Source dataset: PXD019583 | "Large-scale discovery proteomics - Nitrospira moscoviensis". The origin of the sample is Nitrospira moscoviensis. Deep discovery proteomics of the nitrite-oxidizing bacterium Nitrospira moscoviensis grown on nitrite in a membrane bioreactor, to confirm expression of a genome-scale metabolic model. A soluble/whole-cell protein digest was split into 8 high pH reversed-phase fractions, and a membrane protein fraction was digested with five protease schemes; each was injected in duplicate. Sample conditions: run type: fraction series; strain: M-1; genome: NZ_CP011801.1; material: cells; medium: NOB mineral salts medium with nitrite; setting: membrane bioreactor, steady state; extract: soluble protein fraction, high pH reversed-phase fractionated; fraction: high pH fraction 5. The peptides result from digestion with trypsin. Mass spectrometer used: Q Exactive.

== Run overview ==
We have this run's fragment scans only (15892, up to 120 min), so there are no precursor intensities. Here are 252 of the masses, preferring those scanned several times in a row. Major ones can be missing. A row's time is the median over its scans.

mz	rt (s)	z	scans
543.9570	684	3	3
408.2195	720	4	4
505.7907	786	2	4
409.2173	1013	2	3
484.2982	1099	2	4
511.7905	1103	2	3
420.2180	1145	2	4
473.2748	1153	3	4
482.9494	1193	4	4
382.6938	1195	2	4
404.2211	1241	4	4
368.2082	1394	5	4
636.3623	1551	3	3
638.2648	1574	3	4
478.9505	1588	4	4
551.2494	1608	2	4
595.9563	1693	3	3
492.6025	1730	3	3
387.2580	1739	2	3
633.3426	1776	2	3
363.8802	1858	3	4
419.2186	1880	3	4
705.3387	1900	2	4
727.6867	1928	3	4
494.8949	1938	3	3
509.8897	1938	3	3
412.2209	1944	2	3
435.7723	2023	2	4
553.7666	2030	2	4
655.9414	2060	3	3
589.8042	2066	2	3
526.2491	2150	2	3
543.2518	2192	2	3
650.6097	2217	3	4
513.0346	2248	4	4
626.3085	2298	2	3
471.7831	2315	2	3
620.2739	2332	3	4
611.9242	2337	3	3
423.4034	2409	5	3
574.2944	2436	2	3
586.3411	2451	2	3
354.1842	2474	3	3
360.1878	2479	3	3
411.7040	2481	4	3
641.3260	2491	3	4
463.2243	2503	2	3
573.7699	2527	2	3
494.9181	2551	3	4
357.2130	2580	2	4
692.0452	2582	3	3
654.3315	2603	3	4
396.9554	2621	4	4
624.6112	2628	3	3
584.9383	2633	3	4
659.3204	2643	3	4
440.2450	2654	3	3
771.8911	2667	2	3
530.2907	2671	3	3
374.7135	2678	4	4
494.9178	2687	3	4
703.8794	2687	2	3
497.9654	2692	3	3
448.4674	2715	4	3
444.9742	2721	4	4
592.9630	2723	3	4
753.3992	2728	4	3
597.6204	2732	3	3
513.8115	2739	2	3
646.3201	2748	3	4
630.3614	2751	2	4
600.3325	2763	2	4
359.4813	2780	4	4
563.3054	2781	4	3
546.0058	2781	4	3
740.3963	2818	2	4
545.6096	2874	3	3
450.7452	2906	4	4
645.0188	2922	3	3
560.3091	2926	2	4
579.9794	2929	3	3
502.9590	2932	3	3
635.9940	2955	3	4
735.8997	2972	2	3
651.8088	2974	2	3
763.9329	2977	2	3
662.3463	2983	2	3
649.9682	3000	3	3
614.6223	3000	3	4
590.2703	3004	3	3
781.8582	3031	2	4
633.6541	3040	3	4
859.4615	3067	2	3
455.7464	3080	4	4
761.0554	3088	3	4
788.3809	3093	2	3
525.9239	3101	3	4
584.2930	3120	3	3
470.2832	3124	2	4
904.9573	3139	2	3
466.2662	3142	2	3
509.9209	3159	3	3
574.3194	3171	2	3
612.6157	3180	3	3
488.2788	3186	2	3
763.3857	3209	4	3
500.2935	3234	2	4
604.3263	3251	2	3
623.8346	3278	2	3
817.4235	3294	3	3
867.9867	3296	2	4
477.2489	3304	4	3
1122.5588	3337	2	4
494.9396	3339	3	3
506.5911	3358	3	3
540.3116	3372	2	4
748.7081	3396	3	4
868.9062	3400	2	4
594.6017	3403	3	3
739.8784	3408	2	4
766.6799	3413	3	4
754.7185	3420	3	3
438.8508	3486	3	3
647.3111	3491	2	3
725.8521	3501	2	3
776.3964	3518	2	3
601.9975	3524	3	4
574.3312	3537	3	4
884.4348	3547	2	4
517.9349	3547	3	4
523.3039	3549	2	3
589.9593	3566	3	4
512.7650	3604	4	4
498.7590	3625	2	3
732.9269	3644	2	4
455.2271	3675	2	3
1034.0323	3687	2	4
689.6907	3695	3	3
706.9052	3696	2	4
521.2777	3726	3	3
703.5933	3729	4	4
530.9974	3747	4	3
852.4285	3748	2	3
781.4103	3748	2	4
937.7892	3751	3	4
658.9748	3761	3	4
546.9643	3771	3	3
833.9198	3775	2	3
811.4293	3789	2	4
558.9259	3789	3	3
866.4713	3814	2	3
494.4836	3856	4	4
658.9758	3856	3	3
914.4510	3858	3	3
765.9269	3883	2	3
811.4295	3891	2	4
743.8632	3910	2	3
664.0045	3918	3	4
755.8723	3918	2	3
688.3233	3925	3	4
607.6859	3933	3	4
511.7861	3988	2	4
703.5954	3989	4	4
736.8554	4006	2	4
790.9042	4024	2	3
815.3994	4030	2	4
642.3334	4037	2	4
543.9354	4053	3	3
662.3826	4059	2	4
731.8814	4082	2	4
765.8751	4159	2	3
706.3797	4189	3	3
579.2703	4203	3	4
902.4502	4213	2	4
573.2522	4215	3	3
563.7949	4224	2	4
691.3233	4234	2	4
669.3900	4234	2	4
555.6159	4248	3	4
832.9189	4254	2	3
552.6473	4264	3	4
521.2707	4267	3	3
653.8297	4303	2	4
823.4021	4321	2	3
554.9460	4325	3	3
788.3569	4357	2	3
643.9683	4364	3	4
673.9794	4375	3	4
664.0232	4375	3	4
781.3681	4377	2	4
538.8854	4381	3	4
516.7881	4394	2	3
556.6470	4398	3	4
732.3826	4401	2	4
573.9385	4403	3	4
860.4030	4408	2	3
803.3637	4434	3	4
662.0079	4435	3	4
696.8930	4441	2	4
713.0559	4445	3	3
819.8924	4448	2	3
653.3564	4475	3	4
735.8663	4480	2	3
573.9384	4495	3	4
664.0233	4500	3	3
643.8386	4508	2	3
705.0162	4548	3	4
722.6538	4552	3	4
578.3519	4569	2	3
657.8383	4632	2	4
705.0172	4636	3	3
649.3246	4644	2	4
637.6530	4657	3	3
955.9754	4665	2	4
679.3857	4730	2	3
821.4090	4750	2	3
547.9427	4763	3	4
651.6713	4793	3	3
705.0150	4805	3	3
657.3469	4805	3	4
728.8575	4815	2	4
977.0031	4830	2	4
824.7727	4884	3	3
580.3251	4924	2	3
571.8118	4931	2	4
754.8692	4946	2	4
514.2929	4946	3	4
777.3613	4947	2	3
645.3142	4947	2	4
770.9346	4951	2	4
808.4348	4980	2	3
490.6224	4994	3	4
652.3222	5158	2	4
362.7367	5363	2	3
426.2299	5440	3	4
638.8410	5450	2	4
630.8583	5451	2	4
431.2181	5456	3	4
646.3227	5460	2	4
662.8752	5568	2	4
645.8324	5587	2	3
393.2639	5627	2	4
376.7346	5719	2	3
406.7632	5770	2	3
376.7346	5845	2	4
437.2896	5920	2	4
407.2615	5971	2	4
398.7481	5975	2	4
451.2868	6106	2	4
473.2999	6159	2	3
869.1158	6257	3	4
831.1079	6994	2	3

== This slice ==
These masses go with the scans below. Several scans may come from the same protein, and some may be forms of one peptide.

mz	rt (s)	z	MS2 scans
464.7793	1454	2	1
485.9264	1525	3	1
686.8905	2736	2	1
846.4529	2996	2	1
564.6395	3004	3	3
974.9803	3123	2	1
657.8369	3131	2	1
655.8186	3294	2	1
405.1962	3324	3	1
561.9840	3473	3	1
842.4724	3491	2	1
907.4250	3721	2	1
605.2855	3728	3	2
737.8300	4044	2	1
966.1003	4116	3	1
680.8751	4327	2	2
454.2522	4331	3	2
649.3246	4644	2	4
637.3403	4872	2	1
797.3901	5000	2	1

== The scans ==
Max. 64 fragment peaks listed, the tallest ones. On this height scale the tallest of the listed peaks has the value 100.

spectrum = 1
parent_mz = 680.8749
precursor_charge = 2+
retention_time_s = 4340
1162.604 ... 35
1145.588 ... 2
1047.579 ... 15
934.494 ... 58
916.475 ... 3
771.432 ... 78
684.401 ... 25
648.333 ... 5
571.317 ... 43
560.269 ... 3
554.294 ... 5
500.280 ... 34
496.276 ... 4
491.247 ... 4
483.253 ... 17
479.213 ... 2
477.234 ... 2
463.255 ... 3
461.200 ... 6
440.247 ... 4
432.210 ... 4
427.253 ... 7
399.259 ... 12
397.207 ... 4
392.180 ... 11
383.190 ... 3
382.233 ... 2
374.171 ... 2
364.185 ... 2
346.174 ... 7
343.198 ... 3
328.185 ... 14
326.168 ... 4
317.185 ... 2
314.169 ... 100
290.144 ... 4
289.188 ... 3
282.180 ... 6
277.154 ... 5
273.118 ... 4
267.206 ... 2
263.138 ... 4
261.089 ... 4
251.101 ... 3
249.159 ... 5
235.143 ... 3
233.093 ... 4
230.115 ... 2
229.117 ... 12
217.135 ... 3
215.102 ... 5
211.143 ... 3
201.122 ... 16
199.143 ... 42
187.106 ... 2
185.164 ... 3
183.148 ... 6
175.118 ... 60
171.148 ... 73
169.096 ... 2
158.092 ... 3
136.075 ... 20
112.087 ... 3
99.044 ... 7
Ions assigned: 175.118 -> y1; 290.144 -> y2; 500.280 -> y4; 571.317 -> y5; 684.401 -> y6; 771.432 -> y7; 934.494 -> y8; 1047.579 -> y9; 1162.604 -> y10; 199.143 -> b2; 314.169 -> b3; 427.253 -> b4; 158.092 -> y1-NH3; 273.118 -> y2-NH3; 483.253 -> y4-NH3; 554.294 -> y5-NH3; 916.475 -> y8-H2O; 1145.588 -> y10-NH3; 171.148 -> a2; 399.259 -> a4; 169.096 -> int(AP); 183.148 -> int(PI-CO); 187.106 -> int(VD-CO); 201.122 -> int(SI); 211.143 -> int(PI); 215.102 -> int(VD); 229.117 -> int(DL); 233.093 -> int(YS-H2O); 249.159 -> int(LY-CO); 251.101 -> int(YS); 277.154 -> int(LY); 282.180 -> int(IAP); 326.168 -> int(PID); 328.185 -> int(VDL); 346.174 -> int(LYS-H2O); 364.185 -> int(LYS); 392.180 -> int(DLY); 397.207 -> int(APID); 479.213 -> int(DLYS); 491.247 -> int(VDLY); 112.087 -> immonium R-NH3; 136.075 -> immonium Y
Rank 1: VVDLYSIAPIDR
Reliability: 99%
Source protein: Transketolase (Tktl, A0A0K2GG43)

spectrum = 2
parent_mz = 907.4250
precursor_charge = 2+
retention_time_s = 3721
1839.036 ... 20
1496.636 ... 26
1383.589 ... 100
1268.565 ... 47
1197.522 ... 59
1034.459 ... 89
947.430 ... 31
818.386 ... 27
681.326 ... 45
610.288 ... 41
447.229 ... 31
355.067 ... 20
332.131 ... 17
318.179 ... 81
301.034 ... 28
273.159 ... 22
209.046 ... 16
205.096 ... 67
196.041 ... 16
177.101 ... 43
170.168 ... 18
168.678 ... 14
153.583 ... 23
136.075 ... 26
Ions assigned: 447.229 -> y5; 610.288 -> y6; 681.326 -> y7; 818.386 -> y8; 947.430 -> y9; 1034.459 -> y10; 1197.522 -> y11; 1268.565 -> y12; 1383.589 -> y13; 205.096 -> b2; 318.179 -> b3; 177.101 -> a2; 136.075 -> immonium Y
Rank 1: GFLIDAYSEHAYGGTGR
Reliability: 99%
Source protein: N-(5'-phosphoribosyl)anthranilate isomerase (trpF, A0A0K2GCN3)

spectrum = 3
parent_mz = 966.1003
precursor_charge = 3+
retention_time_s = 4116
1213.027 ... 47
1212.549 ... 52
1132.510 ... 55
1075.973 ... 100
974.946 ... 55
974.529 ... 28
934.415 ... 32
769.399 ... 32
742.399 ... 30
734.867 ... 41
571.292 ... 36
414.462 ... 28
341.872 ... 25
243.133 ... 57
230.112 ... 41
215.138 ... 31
Ions assigned: 571.292 -> y5; 769.399 -> y7; 734.867 -> y13²⁺; 974.946 -> y17²⁺; 1075.973 -> y19²⁺; 1132.510 -> y20²⁺; 1212.549 -> y21²⁺; 243.133 -> b2; 215.138 -> a2; 230.112 -> int(TQ)
Rank 1: LETQC[+57.0215]ISDMFSDDRNTVNPTPNGQR selected as M+1
Reliability: 90%
Source protein: Iron(III) dicitrate transport protein FecA (fecA, A0A0K2G9R9)

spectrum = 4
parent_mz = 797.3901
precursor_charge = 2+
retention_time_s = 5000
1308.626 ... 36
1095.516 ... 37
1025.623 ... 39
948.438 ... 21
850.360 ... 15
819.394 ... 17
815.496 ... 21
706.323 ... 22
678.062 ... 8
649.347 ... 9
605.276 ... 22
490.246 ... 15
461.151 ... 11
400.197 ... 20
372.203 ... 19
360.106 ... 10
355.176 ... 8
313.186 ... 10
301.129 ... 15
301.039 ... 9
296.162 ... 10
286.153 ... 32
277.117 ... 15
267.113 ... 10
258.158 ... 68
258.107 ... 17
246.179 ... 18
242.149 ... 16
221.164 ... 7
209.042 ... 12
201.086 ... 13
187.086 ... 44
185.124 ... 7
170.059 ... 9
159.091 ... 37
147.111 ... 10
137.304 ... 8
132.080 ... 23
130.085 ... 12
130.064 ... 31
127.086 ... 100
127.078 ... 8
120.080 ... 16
Ions assigned: 147.111 -> y1; 246.179 -> y2; 490.246 -> y4; 605.276 -> y5; 706.323 -> y6; 819.394 -> y7; 948.438 -> y8; 1095.516 -> y9; 1308.626 -> y12; 286.153 -> b2; 400.197 -> b4; 130.085 -> y1-NH3; 258.158 -> a2; 372.203 -> a4; 277.117 -> int(FE); 301.129 -> int(WGG); 461.151 -> int(TDED); 120.080 -> immonium F; 159.091 -> immonium W
Rank 1: VWGGVFELTDEDVK
Reliability: 99%
Source protein: Gamma-glutamylcyclotransferase (NITMOv2_1740, A0A0K2GB37)

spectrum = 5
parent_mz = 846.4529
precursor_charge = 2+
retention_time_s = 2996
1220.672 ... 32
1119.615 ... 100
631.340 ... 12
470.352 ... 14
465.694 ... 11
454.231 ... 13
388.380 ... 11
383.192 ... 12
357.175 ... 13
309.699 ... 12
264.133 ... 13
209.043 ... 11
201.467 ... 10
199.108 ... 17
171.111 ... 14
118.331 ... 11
Ions assigned: 1119.615 -> y10; 1220.672 -> y11; 199.108 -> b2; 383.192 -> b4-H2O; 454.231 -> b5-H2O; 171.111 -> a2
Rank 1: PTTTATPEVLAALHNR
Reliability: 60%
Source protein: Transketolase (Tktl, A0A0K2GG43), if the peptide is right

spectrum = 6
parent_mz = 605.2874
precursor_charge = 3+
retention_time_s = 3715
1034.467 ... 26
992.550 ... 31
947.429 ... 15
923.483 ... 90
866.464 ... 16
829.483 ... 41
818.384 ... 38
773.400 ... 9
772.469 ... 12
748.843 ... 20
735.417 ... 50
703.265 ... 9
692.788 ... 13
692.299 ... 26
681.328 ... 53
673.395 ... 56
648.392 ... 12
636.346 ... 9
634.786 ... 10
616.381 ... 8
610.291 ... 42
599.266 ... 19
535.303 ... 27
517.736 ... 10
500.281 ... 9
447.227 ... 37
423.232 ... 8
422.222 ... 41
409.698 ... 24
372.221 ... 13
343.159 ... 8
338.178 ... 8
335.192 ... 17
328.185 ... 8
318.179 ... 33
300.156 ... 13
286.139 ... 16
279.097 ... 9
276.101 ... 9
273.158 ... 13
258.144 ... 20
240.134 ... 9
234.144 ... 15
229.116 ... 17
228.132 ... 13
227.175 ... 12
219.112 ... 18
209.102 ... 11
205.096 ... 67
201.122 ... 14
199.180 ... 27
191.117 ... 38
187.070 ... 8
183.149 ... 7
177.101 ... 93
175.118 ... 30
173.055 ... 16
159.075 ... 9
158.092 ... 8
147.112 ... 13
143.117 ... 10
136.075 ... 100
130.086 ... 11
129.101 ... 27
The same neutral mass as scan 2, in a different charge state and at about the same time. The peaks in common include scan 2's b2, b3, y5, y6, y7, y8, y9 and y10.
Ions assigned: 175.118 -> y1; 447.227 -> y5; 610.291 -> y6; 681.328 -> y7; 818.384 -> y8; 409.698 -> y8²⁺; 947.429 -> y9; 1034.467 -> y10; 517.736 -> y10²⁺; 599.266 -> y11²⁺; 634.786 -> y12²⁺; 692.299 -> y13²⁺; 748.843 -> y14²⁺; 205.096 -> b2; 318.179 -> b3; 158.092 -> y1-NH3; 177.101 -> a2; 159.075 -> int(GT); 187.070 -> int(DA); 199.180 -> int(LI-CO); 201.122 -> int(ID-CO); 209.102 -> int(HA); 227.175 -> int(LI); 229.116 -> int(ID); 300.156 -> int(IDA); 136.075 -> immonium Y
Rank 1: GFLIDAYSEHAYGGTGR
Reliability: 99%
Source protein: N-(5'-phosphoribosyl)anthranilate isomerase (trpF, A0A0K2GCN3)

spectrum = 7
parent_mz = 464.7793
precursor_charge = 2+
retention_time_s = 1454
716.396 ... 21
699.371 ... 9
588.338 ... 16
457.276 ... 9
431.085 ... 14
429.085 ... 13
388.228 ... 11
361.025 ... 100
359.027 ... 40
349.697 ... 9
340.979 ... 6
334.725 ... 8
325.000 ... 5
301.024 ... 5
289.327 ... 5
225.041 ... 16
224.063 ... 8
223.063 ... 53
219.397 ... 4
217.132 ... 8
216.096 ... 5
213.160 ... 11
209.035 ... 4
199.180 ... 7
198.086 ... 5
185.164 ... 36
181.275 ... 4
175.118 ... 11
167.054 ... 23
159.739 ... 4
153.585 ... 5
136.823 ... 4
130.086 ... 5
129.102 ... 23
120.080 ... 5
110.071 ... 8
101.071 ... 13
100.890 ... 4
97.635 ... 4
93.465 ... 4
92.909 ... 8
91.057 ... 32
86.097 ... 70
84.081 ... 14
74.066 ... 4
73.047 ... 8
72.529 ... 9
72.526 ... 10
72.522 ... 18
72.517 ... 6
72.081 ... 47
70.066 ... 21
Ions assigned: 175.118 -> y1; 388.228 -> y3; 588.338 -> y5; 716.396 -> y6; 213.160 -> b2; 699.371 -> y6-NH3; 349.697 -> y6-H2O²⁺; 185.164 -> a2; 72.081 -> immonium V; 86.097 -> immonium L/I; 101.071 -> immonium Q
Rank 1: IVQSIVNR
Reliability: 95%
Source protein: Class I SAM-dependent methyltransferase (NITMOv2_0218, A0A0K2G7R4)

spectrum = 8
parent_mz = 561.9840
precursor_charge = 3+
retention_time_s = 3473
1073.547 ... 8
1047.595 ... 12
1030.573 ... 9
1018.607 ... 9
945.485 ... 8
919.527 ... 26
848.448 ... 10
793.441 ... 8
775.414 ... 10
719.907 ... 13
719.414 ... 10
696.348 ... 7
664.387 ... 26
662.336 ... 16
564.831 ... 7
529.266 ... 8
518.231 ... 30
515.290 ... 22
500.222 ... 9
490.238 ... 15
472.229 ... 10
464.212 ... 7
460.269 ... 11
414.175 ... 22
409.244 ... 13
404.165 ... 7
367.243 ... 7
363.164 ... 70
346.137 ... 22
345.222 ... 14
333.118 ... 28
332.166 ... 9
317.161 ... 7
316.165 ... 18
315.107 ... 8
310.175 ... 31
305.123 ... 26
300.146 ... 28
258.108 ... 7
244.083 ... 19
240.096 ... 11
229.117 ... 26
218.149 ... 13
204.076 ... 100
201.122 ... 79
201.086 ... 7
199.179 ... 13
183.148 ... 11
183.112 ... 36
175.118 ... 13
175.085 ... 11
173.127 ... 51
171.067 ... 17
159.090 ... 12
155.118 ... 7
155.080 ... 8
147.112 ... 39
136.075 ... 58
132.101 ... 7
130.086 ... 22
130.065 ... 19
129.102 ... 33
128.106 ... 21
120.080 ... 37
Ions assigned: 147.112 -> y1; 310.175 -> y2; 409.244 -> y3; 848.448 -> y7; 664.387 -> y11²⁺; 229.117 -> b2; 129.102 -> y1-H2O; 130.086 -> y1-NH3; 719.414 -> y12-H2O²⁺; 719.907 -> y12-NH3²⁺; 201.122 -> a2; 367.243 -> int(PLR); 136.075 -> immonium Y
Rank 1: VEQPLRLPVQDVYK
Reliability: 90%
Source protein: sulfate adenylyltransferase (cysNC, A0A0K2G723)

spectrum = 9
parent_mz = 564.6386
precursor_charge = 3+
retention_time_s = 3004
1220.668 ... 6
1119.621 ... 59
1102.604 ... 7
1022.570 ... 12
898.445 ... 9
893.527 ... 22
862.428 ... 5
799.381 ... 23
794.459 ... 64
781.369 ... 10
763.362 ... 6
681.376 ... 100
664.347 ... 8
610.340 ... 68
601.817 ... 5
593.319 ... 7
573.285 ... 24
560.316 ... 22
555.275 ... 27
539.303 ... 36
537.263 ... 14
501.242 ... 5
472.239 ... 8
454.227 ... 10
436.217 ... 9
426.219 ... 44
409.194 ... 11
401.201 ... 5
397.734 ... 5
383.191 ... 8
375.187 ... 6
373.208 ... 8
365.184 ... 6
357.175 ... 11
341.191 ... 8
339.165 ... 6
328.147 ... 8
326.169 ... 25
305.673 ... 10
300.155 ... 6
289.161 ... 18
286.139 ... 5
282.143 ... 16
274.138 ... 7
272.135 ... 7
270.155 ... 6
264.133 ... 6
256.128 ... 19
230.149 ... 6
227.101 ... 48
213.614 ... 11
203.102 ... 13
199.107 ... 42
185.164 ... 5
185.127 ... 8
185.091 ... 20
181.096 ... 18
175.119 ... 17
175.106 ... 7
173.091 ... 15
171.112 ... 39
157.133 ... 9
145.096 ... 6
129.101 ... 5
Ions assigned: 175.119 -> y1; 289.161 -> y2; 426.219 -> y3; 213.614 -> y3²⁺; 539.303 -> y4; 270.155 -> y4²⁺; 610.340 -> y5; 305.673 -> y5²⁺; 681.376 -> y6; 341.191 -> y6²⁺; 794.459 -> y7; 397.734 -> y7²⁺; 893.527 -> y8; 1022.570 -> y9; 1119.621 -> y10; 560.316 -> y10²⁺; 1220.668 -> y11; 199.107 -> b2; 300.155 -> b3; 401.201 -> b4; 472.239 -> b5; 573.285 -> b6; 799.381 -> b8; 898.445 -> b9; 272.135 -> y2-NH3; 409.194 -> y3-NH3; 664.347 -> y6-NH3; 1102.604 -> y10-NH3; 181.096 -> b2-H2O; 282.143 -> b3-H2O; 383.191 -> b4-H2O; 454.227 -> b5-H2O; 555.275 -> b6-H2O; 781.369 -> b8-H2O; 171.112 -> a2; 373.208 -> a4; 145.096 -> int(TA-CO); 157.133 -> int(LA-CO); 173.091 -> int(TA); 175.106 -> int(TT-CO); 185.091 -> int(TT-H2O); 185.127 -> int(LA); 203.102 -> int(TT); 227.101 -> int(PE); 256.128 -> int(TTA-H2O); 274.138 -> int(TTA); 326.169 -> int(PEV); 328.147 -> int(TPE); 375.187 -> int(TTTA)
Rank 1: PTTTATPEVLAALHNR
Reliability: 99%
Source protein: Transketolase (Tktl, A0A0K2GG43)

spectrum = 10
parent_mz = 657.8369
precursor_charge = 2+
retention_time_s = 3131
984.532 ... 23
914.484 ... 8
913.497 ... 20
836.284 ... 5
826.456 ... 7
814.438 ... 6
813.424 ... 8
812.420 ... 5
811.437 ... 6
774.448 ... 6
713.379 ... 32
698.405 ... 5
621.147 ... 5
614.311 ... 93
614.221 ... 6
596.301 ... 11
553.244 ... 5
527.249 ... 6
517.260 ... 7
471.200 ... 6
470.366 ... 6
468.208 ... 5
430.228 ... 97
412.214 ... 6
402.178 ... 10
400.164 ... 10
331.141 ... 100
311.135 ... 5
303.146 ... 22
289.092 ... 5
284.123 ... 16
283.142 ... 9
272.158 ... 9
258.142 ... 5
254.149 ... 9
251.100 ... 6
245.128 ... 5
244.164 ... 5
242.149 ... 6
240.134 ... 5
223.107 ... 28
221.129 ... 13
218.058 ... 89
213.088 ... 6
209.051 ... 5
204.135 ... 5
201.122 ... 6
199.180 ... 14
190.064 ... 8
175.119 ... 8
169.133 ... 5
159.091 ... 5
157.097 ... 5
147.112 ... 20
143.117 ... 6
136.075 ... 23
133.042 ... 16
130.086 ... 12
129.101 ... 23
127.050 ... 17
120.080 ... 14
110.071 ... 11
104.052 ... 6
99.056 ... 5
Ions assigned: 147.112 -> y1; 430.228 -> y4; 517.260 -> y5; 614.311 -> y6; 713.379 -> y7; 826.456 -> y8; 913.497 -> y9; 984.532 -> y10; 218.058 -> b2; 331.141 -> b3; 402.178 -> b4; 129.101 -> y1-H2O; 130.086 -> y1-NH3; 258.142 -> y2-H2O; 412.214 -> y4-H2O; 596.301 -> y6-H2O; 471.200 -> b5-H2O; 133.042 -> a1; 190.064 -> a2; 303.146 -> a3; 201.122 -> int(SI); 242.149 -> int(GLA); 254.149 -> int(LAS-H2O); 272.158 -> int(LAS); 284.123 -> int(PGE); 468.208 -> int(PSPGE)
Rank 1: C[+57.0215]GLASIVPSPGEK
Reliability: 99%
Source protein: Gamma-glutamylcyclotransferase (NITMOv2_1740, A0A0K2GB37)

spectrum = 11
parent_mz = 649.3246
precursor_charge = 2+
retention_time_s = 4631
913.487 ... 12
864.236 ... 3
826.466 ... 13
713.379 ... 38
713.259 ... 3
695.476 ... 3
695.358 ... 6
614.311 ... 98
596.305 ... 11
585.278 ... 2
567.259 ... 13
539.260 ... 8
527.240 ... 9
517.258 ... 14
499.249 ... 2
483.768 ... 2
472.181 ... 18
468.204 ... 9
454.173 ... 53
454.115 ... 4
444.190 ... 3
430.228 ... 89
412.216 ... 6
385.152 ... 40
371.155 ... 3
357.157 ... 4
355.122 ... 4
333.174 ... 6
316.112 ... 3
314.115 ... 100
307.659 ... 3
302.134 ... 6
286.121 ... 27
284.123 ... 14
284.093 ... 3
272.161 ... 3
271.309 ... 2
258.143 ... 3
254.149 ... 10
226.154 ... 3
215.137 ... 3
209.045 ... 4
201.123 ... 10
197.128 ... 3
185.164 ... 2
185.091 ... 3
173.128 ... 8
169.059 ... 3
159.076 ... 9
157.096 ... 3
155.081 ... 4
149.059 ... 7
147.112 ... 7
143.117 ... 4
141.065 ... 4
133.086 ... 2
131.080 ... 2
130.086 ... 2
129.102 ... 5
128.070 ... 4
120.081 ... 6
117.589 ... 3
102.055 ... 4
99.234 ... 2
Compared with scan 10, this peptide measures about 17.02 Da lighter. The peaks in common include scan 10's y1, y4, y5, y6, y7, y8 and y9. Moved by the same mass: scan 10's b3 to 314.115, b4 to 385.152.
Ions assigned: 147.112 -> y1; 333.174 -> y3; 430.228 -> y4; 517.258 -> y5; 614.311 -> y6; 307.659 -> y6²⁺; 713.379 -> y7; 826.466 -> y8; 913.487 -> y9; 314.115 -> b3; 385.152 -> b4; 472.181 -> b5; 129.102 -> y1-H2O; 130.086 -> y1-NH3; 258.143 -> y2-H2O; 412.216 -> y4-H2O; 499.249 -> y5-H2O; 596.305 -> y6-H2O; 695.358 -> y7-H2O; 483.768 -> y10-H2O²⁺; 454.173 -> b5-H2O; 567.259 -> b6-H2O; 286.121 -> a3; 357.157 -> a4; 444.190 -> a5; 131.080 -> int(AS-CO); 141.065 -> int(AS-H2O); 155.081 -> int(PG); 157.096 -> int(PS-CO); 159.076 -> int(AS); 173.128 -> int(SI-CO); 185.091 -> int(PS); 197.128 -> int(VP); 201.123 -> int(SI); 254.149 -> int(LAS-H2O); 272.161 -> int(LAS); 284.123 -> int(PGE); 371.155 -> int(SPGE); 468.204 -> int(PSPGE); 102.055 -> immonium E
Rank 1: C[+39.9949]GLASIVPSPGEK
Reliability: 70%
Source protein: Gamma-glutamylcyclotransferase (NITMOv2_1740, A0A0K2GB37), if the peptide is right

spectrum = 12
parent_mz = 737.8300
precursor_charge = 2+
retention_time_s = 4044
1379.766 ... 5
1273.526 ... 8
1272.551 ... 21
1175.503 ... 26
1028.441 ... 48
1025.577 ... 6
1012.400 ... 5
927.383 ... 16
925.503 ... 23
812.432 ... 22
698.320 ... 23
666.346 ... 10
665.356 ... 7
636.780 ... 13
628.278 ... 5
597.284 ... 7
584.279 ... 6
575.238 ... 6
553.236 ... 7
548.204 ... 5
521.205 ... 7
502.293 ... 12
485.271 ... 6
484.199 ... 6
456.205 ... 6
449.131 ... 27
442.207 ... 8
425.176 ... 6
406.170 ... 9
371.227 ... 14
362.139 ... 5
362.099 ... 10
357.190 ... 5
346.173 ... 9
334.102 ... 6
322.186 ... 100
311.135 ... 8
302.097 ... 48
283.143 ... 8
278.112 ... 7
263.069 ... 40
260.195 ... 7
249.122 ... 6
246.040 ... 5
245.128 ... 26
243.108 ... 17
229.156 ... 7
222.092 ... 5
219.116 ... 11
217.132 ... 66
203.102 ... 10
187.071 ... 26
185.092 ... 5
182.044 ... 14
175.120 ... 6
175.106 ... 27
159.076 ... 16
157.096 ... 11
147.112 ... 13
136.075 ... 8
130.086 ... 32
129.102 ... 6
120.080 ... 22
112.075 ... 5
Ions assigned: 175.120 -> y1; 322.186 -> y2; 584.279 -> y4; 698.320 -> y5; 927.383 -> y7; 1028.441 -> y8; 1175.503 -> y9; 1272.551 -> y10; 636.780 -> y10²⁺; 203.102 -> b2; 185.092 -> b2-H2O; 175.106 -> a2; 346.173 -> int(TPF); 575.238 -> int(PFTND); 120.080 -> immonium F
Rank 1: TTPFTNDNFDFR
Reliability: 99%
Source protein: Iron(III) dicitrate transport protein FecA (fecA, A0A0K2G9R9)
Further peaks fit a co-eluting peptide: DADM[+15.9949]VIFYNQIK (2+), giving 147.112 -> y1; 187.071 -> b2; 260.195 -> y2; 302.097 -> b3; 449.131 -> b4; 502.293 -> y4; 665.356 -> y5; 925.503 -> y7

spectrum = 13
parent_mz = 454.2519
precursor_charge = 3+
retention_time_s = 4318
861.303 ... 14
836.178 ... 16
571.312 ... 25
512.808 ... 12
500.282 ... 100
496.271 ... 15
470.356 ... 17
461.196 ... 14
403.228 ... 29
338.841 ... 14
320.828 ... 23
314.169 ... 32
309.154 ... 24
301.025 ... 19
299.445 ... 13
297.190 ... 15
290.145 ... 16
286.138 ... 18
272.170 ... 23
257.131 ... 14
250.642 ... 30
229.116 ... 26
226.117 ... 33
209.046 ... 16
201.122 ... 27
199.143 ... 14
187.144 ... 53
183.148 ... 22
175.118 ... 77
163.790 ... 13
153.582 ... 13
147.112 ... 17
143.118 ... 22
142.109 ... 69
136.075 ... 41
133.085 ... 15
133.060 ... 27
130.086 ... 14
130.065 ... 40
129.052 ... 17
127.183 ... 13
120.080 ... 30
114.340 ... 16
The same neutral mass as scan 1, at another charge and at about the same time. The peaks in common include that scan's b2, b3, y1, y2, y4 and y5.
Ions assigned: 175.118 -> y1; 290.145 -> y2; 403.228 -> y3; 500.282 -> y4; 250.642 -> y4²⁺; 571.312 -> y5; 199.143 -> b2; 314.169 -> b3; 136.075 -> immonium Y
Rank 1: VVDLYSIAPIDR
Reliability: 99%
Source protein: Transketolase (Tktl, A0A0K2GG43)

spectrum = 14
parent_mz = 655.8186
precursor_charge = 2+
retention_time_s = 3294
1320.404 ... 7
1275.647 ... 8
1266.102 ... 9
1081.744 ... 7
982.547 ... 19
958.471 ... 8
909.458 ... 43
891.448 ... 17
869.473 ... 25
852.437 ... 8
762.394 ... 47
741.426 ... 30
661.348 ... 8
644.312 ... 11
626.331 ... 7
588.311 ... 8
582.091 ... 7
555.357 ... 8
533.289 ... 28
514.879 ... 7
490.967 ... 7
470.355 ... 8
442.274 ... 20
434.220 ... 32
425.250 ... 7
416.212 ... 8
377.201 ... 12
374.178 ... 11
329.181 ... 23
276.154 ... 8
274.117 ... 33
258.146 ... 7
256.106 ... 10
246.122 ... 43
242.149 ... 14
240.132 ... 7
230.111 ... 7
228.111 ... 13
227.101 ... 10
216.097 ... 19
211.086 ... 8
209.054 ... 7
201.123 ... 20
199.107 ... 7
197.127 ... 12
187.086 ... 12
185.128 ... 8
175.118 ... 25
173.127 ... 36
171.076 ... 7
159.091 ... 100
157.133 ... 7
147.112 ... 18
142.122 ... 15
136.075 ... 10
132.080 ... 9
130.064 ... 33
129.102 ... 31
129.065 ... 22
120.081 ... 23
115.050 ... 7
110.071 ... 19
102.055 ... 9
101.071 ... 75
Ions assigned: 147.112 -> y1; 276.154 -> y2; 377.201 -> y3; 434.220 -> y4; 533.289 -> y5; 661.348 -> y6; 762.394 -> y7; 909.458 -> y8; 129.065 -> b2; 216.097 -> b3; 129.102 -> y1-H2O; 258.146 -> y2-H2O; 416.212 -> y4-H2O; 891.448 -> y8-H2O; 101.071 -> a2; 230.111 -> int(TQ); 246.122 -> int(SW-CO); 256.106 -> int(SW-H2O); 274.117 -> int(SW); 329.181 -> int(TQV); 102.055 -> immonium E; 120.081 -> immonium F; 159.091 -> immonium W
Rank 1: GASWFTQVGTEK
Reliability: 99%
Source protein: NADH-quinone oxidoreductase, subunit F (nuoF, A0A0K2GHL7)

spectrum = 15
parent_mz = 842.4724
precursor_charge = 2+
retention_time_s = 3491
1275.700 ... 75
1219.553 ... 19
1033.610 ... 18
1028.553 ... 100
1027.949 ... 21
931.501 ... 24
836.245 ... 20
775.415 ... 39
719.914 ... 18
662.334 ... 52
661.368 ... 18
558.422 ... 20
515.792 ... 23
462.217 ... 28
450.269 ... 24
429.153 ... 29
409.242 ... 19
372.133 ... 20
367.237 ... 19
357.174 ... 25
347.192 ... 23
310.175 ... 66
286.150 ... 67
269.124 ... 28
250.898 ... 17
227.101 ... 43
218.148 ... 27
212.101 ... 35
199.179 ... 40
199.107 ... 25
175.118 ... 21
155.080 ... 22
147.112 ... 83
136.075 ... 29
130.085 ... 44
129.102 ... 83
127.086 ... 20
Same neutral mass as scan 8, in a different charge state and at about the same time. The peaks in common include scan 8's y1, y2 and y3.
Ions assigned: 147.112 -> y1; 310.175 -> y2; 409.242 -> y3; 357.174 -> b3; 1275.700 -> b11; 129.102 -> y1-H2O; 130.085 -> y1-NH3; 136.075 -> immonium Y
Rank 1: VEQPLRLPVQDVYK
Reliability: 90%
Source protein: sulfate adenylyltransferase (cysNC, A0A0K2G723)

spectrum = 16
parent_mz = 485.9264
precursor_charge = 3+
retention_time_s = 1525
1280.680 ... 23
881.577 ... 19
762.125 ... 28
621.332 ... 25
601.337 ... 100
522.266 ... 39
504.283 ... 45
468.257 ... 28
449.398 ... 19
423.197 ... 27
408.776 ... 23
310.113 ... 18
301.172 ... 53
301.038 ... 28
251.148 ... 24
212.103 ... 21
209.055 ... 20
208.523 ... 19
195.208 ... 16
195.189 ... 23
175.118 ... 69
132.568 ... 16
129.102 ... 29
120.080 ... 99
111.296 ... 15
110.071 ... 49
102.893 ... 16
Ions assigned: 175.118 -> y1; 504.283 -> y4; 601.337 -> y5; 301.172 -> y5²⁺; 522.266 -> b5; 621.332 -> b6; 129.102 -> a2; 251.148 -> int(HL); 310.113 -> int(GDH); 423.197 -> int(GDHL); 110.071 -> immonium H; 120.080 -> immonium F
Rank 1: VGDHLVFSPSNKR
Reliability: 90%
Source protein: sulfate adenylyltransferase (cysNC, A0A0K2G723)

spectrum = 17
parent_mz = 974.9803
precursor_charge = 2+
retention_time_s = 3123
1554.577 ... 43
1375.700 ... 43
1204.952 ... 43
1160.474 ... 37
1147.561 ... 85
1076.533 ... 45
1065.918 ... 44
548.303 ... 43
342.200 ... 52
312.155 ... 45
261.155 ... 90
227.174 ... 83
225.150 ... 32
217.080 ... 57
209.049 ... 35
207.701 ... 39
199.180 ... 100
Ions assigned: 261.155 -> y2; 548.303 -> y5; 1076.533 -> y10; 1147.561 -> y11; 1375.700 -> y13; 227.174 -> b2; 342.200 -> b3; 199.180 -> a2; 217.080 -> int(DT)
Rank 1: IIDTMDLAQQQGSSTVNK
Reliability: 90%
Source protein: sulfate adenylyltransferase (cysNC, A0A0K2G723)

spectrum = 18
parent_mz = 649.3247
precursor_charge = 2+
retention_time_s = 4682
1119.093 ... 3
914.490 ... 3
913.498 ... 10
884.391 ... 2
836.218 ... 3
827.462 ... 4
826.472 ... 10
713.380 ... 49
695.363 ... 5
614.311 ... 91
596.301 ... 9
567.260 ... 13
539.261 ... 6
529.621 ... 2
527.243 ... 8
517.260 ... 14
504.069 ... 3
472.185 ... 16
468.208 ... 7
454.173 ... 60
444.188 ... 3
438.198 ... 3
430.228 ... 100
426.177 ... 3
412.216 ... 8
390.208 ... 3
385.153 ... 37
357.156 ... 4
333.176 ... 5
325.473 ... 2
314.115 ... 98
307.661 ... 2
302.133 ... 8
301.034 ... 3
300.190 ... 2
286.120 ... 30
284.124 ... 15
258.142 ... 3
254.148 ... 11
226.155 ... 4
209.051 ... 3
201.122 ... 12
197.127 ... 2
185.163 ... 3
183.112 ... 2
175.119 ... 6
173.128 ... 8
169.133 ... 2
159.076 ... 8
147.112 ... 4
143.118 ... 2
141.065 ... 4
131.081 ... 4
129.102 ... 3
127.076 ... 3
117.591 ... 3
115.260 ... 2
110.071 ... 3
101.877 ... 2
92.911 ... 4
Compared with scan 10, the neutral mass is about 17.02 Da lighter. The peaks in common include scan 10's y1, y4, y5, y6, y7, y8 and y9. Shifted by that mass: that scan's b3 to 314.115, b4 to 385.153.
Ions assigned: 147.112 -> y1; 333.176 -> y3; 430.228 -> y4; 517.260 -> y5; 614.311 -> y6; 307.661 -> y6²⁺; 713.380 -> y7; 826.472 -> y8; 913.498 -> y9; 314.115 -> b3; 385.153 -> b4; 472.185 -> b5; 129.102 -> y1-H2O; 258.142 -> y2-H2O; 412.216 -> y4-H2O; 596.301 -> y6-H2O; 695.363 -> y7-H2O; 454.173 -> b5-H2O; 567.260 -> b6-H2O; 286.120 -> a3; 357.156 -> a4; 444.188 -> a5; 131.081 -> int(AS-CO); 141.065 -> int(AS-H2O); 159.076 -> int(AS); 169.133 -> int(VP-CO); 173.128 -> int(SI-CO); 183.112 -> int(SI-H2O); 197.127 -> int(VP); 201.122 -> int(SI); 284.124 -> int(PGE); 300.190 -> int(SIV); 468.208 -> int(PSPGE)
Rank 1: C[+39.9949]GLASIVPSPGEK
Reliability: 70%
Source protein: Gamma-glutamylcyclotransferase (NITMOv2_1740, A0A0K2GB37), if the peptide is right

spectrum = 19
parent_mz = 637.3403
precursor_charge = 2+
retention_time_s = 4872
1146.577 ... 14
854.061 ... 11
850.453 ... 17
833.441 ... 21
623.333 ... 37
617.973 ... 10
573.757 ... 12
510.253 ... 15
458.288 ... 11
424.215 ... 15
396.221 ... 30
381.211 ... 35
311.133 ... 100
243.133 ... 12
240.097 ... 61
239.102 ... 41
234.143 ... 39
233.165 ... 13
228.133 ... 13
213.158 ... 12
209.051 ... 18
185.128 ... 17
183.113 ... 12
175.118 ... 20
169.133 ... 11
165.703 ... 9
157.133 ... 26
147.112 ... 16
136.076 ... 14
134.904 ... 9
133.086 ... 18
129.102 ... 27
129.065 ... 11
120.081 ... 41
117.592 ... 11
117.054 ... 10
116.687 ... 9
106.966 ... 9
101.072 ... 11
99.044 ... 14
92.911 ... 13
Ions assigned: 147.112 -> y1; 234.143 -> y2; 381.211 -> y3; 510.253 -> y4; 623.333 -> y5; 850.453 -> y7; 240.097 -> b2; 311.133 -> b3; 424.215 -> b4; 129.102 -> y1-H2O; 833.441 -> y7-NH3; 396.221 -> a4; 157.133 -> int(AI-CO); 185.128 -> int(AI); 213.158 -> int(VL); 228.133 -> int(QV); 243.133 -> int(LE); 101.072 -> immonium Q; 120.081 -> immonium F
Rank 1: [-17.0265]-QQAIQVLEFSK
Reliability: 99%
Source protein: DUF433 domain-containing protein (NITMOv2_3734, A0A0K2GGN7)

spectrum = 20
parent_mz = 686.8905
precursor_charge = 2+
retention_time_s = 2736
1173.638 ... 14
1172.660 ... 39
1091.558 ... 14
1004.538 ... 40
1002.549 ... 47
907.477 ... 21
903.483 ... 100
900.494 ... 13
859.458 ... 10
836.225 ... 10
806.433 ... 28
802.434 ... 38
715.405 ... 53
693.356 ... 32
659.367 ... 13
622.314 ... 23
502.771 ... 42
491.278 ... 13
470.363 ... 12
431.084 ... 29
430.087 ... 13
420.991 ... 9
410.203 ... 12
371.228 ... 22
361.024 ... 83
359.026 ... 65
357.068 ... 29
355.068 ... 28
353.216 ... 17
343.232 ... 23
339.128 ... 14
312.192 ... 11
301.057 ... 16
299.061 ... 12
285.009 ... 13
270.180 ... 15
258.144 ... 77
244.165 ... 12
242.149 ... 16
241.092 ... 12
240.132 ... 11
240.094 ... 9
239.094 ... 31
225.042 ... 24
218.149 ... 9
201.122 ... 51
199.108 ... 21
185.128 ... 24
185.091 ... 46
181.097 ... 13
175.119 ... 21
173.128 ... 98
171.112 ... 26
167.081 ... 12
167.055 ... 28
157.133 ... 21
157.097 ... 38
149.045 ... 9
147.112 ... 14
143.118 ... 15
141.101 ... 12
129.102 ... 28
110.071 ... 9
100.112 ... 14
Ions assigned: 175.119 -> y1; 715.405 -> y7; 802.434 -> y8; 903.483 -> y9; 1002.549 -> y10; 1172.660 -> y12; 201.122 -> b2; 258.144 -> b3; 371.228 -> b4; 240.132 -> b3-H2O; 353.216 -> b4-H2O; 173.128 -> a2; 343.232 -> a4; 270.180 -> int(VGL)
Rank 1: TVGLVTSPTGSVVR
Reliability: 99%
Source protein: Exodeoxyribonuclease 7 large subunit (xseA, A0A0K2GHV3)

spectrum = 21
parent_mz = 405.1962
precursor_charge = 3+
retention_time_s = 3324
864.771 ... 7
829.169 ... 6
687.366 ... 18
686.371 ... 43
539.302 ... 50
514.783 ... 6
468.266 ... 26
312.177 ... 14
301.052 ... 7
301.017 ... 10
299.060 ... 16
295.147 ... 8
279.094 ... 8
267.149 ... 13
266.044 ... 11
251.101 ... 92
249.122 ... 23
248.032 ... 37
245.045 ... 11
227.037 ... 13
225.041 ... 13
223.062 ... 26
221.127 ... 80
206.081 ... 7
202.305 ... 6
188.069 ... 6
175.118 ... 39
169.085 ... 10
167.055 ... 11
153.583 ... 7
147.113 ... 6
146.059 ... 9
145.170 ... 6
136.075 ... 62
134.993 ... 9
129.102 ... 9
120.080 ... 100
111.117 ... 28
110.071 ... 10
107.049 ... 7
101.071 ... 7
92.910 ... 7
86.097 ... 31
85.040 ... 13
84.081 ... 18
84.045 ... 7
Ions assigned: 175.118 -> y1; 312.177 -> y2; 468.266 -> y4; 539.302 -> y5; 686.371 -> y6; 279.094 -> b2; 295.147 -> y2-NH3; 251.101 -> a2; 221.127 -> int(TF-CO); 249.122 -> int(TF); 110.071 -> immonium H; 120.080 -> immonium F; 136.075 -> immonium Y
Rank 1: DYTFFAGVHR selected as M+1
Reliability: 99%
Source protein: Iron(III) dicitrate transport protein FecA (fecA, A0A0K2G9R9)

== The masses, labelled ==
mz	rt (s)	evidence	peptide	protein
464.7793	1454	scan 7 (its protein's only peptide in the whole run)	IVQSIVNR	Class I SAM-dependent methyltransferase (A0A0K2G7R4) (rests on one peptide)
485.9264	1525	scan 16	VGDHLVFSPSNKR	cysNC
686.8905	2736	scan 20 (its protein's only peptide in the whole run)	TVGLVTSPTGSVVR	xseA (rests on one peptide)
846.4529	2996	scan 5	PTTTATPEVLAALHNR (uncertain)	Tktl, if the peptide is right
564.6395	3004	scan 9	PTTTATPEVLAALHNR	Tktl
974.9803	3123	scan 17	IIDTMDLAQQQGSSTVNK	cysNC
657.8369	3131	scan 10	C[+57.0215]GLASIVPSPGEK	Gamma-glutamylcyclotransferase (A0A0K2GB37)
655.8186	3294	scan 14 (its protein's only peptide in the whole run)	GASWFTQVGTEK	nuoF (rests on one peptide)
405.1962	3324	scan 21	DYTFFAGVHR selected as M+1	fecA
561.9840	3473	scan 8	VEQPLRLPVQDVYK	cysNC
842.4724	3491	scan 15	VEQPLRLPVQDVYK	cysNC
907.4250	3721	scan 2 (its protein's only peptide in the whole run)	GFLIDAYSEHAYGGTGR	trpF (rests on one peptide)
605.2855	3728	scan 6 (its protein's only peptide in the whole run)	GFLIDAYSEHAYGGTGR	trpF (rests on one peptide)
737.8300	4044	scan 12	TTPFTNDNFDFR	fecA
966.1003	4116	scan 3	LETQC[+57.0215]ISDMFSDDRNTVNPTPNGQR selected as M+1	fecA
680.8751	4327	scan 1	VVDLYSIAPIDR	Tktl
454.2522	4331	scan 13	VVDLYSIAPIDR	Tktl
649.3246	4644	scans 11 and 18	C[+39.9949]GLASIVPSPGEK (uncertain)	Gamma-glutamylcyclotransferase (A0A0K2GB37), if the peptide is right
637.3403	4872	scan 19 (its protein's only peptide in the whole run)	[-17.0265]-QQAIQVLEFSK	DUF433 domain-containing protein (A0A0K2GGN7) (rests on one peptide)
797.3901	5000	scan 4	VWGGVFELTDEDVK	Gamma-glutamylcyclotransferase (A0A0K2GB37)

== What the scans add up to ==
- Scans 1, 9 and 13: 2 peptides of Transketolase (Tktl, A0A0K2GG43). These scans cover residues 2-17 and 532-543 of its 621 residues. Scan 5 may belong here too.
- Scans 3, 12 and 21: 3 peptides of Iron(III) dicitrate transport protein FecA (fecA, A0A0K2G9R9). These scans cover residues 330-341, 549-558 and 726-750 of its 810 residues.
- Scans 4 and 10: 2 peptides of Gamma-glutamylcyclotransferase (NITMOv2_1740, A0A0K2GB37). These scans cover residues 46-72 of its 147 residues. Scans 11 and 18 may belong here too.
- Scans 8, 15, 16 and 17: 3 peptides of sulfate adenylyltransferase (cysNC, A0A0K2G723). These scans cover residues 224-237, 255-267 and 357-374 of its 616 residues.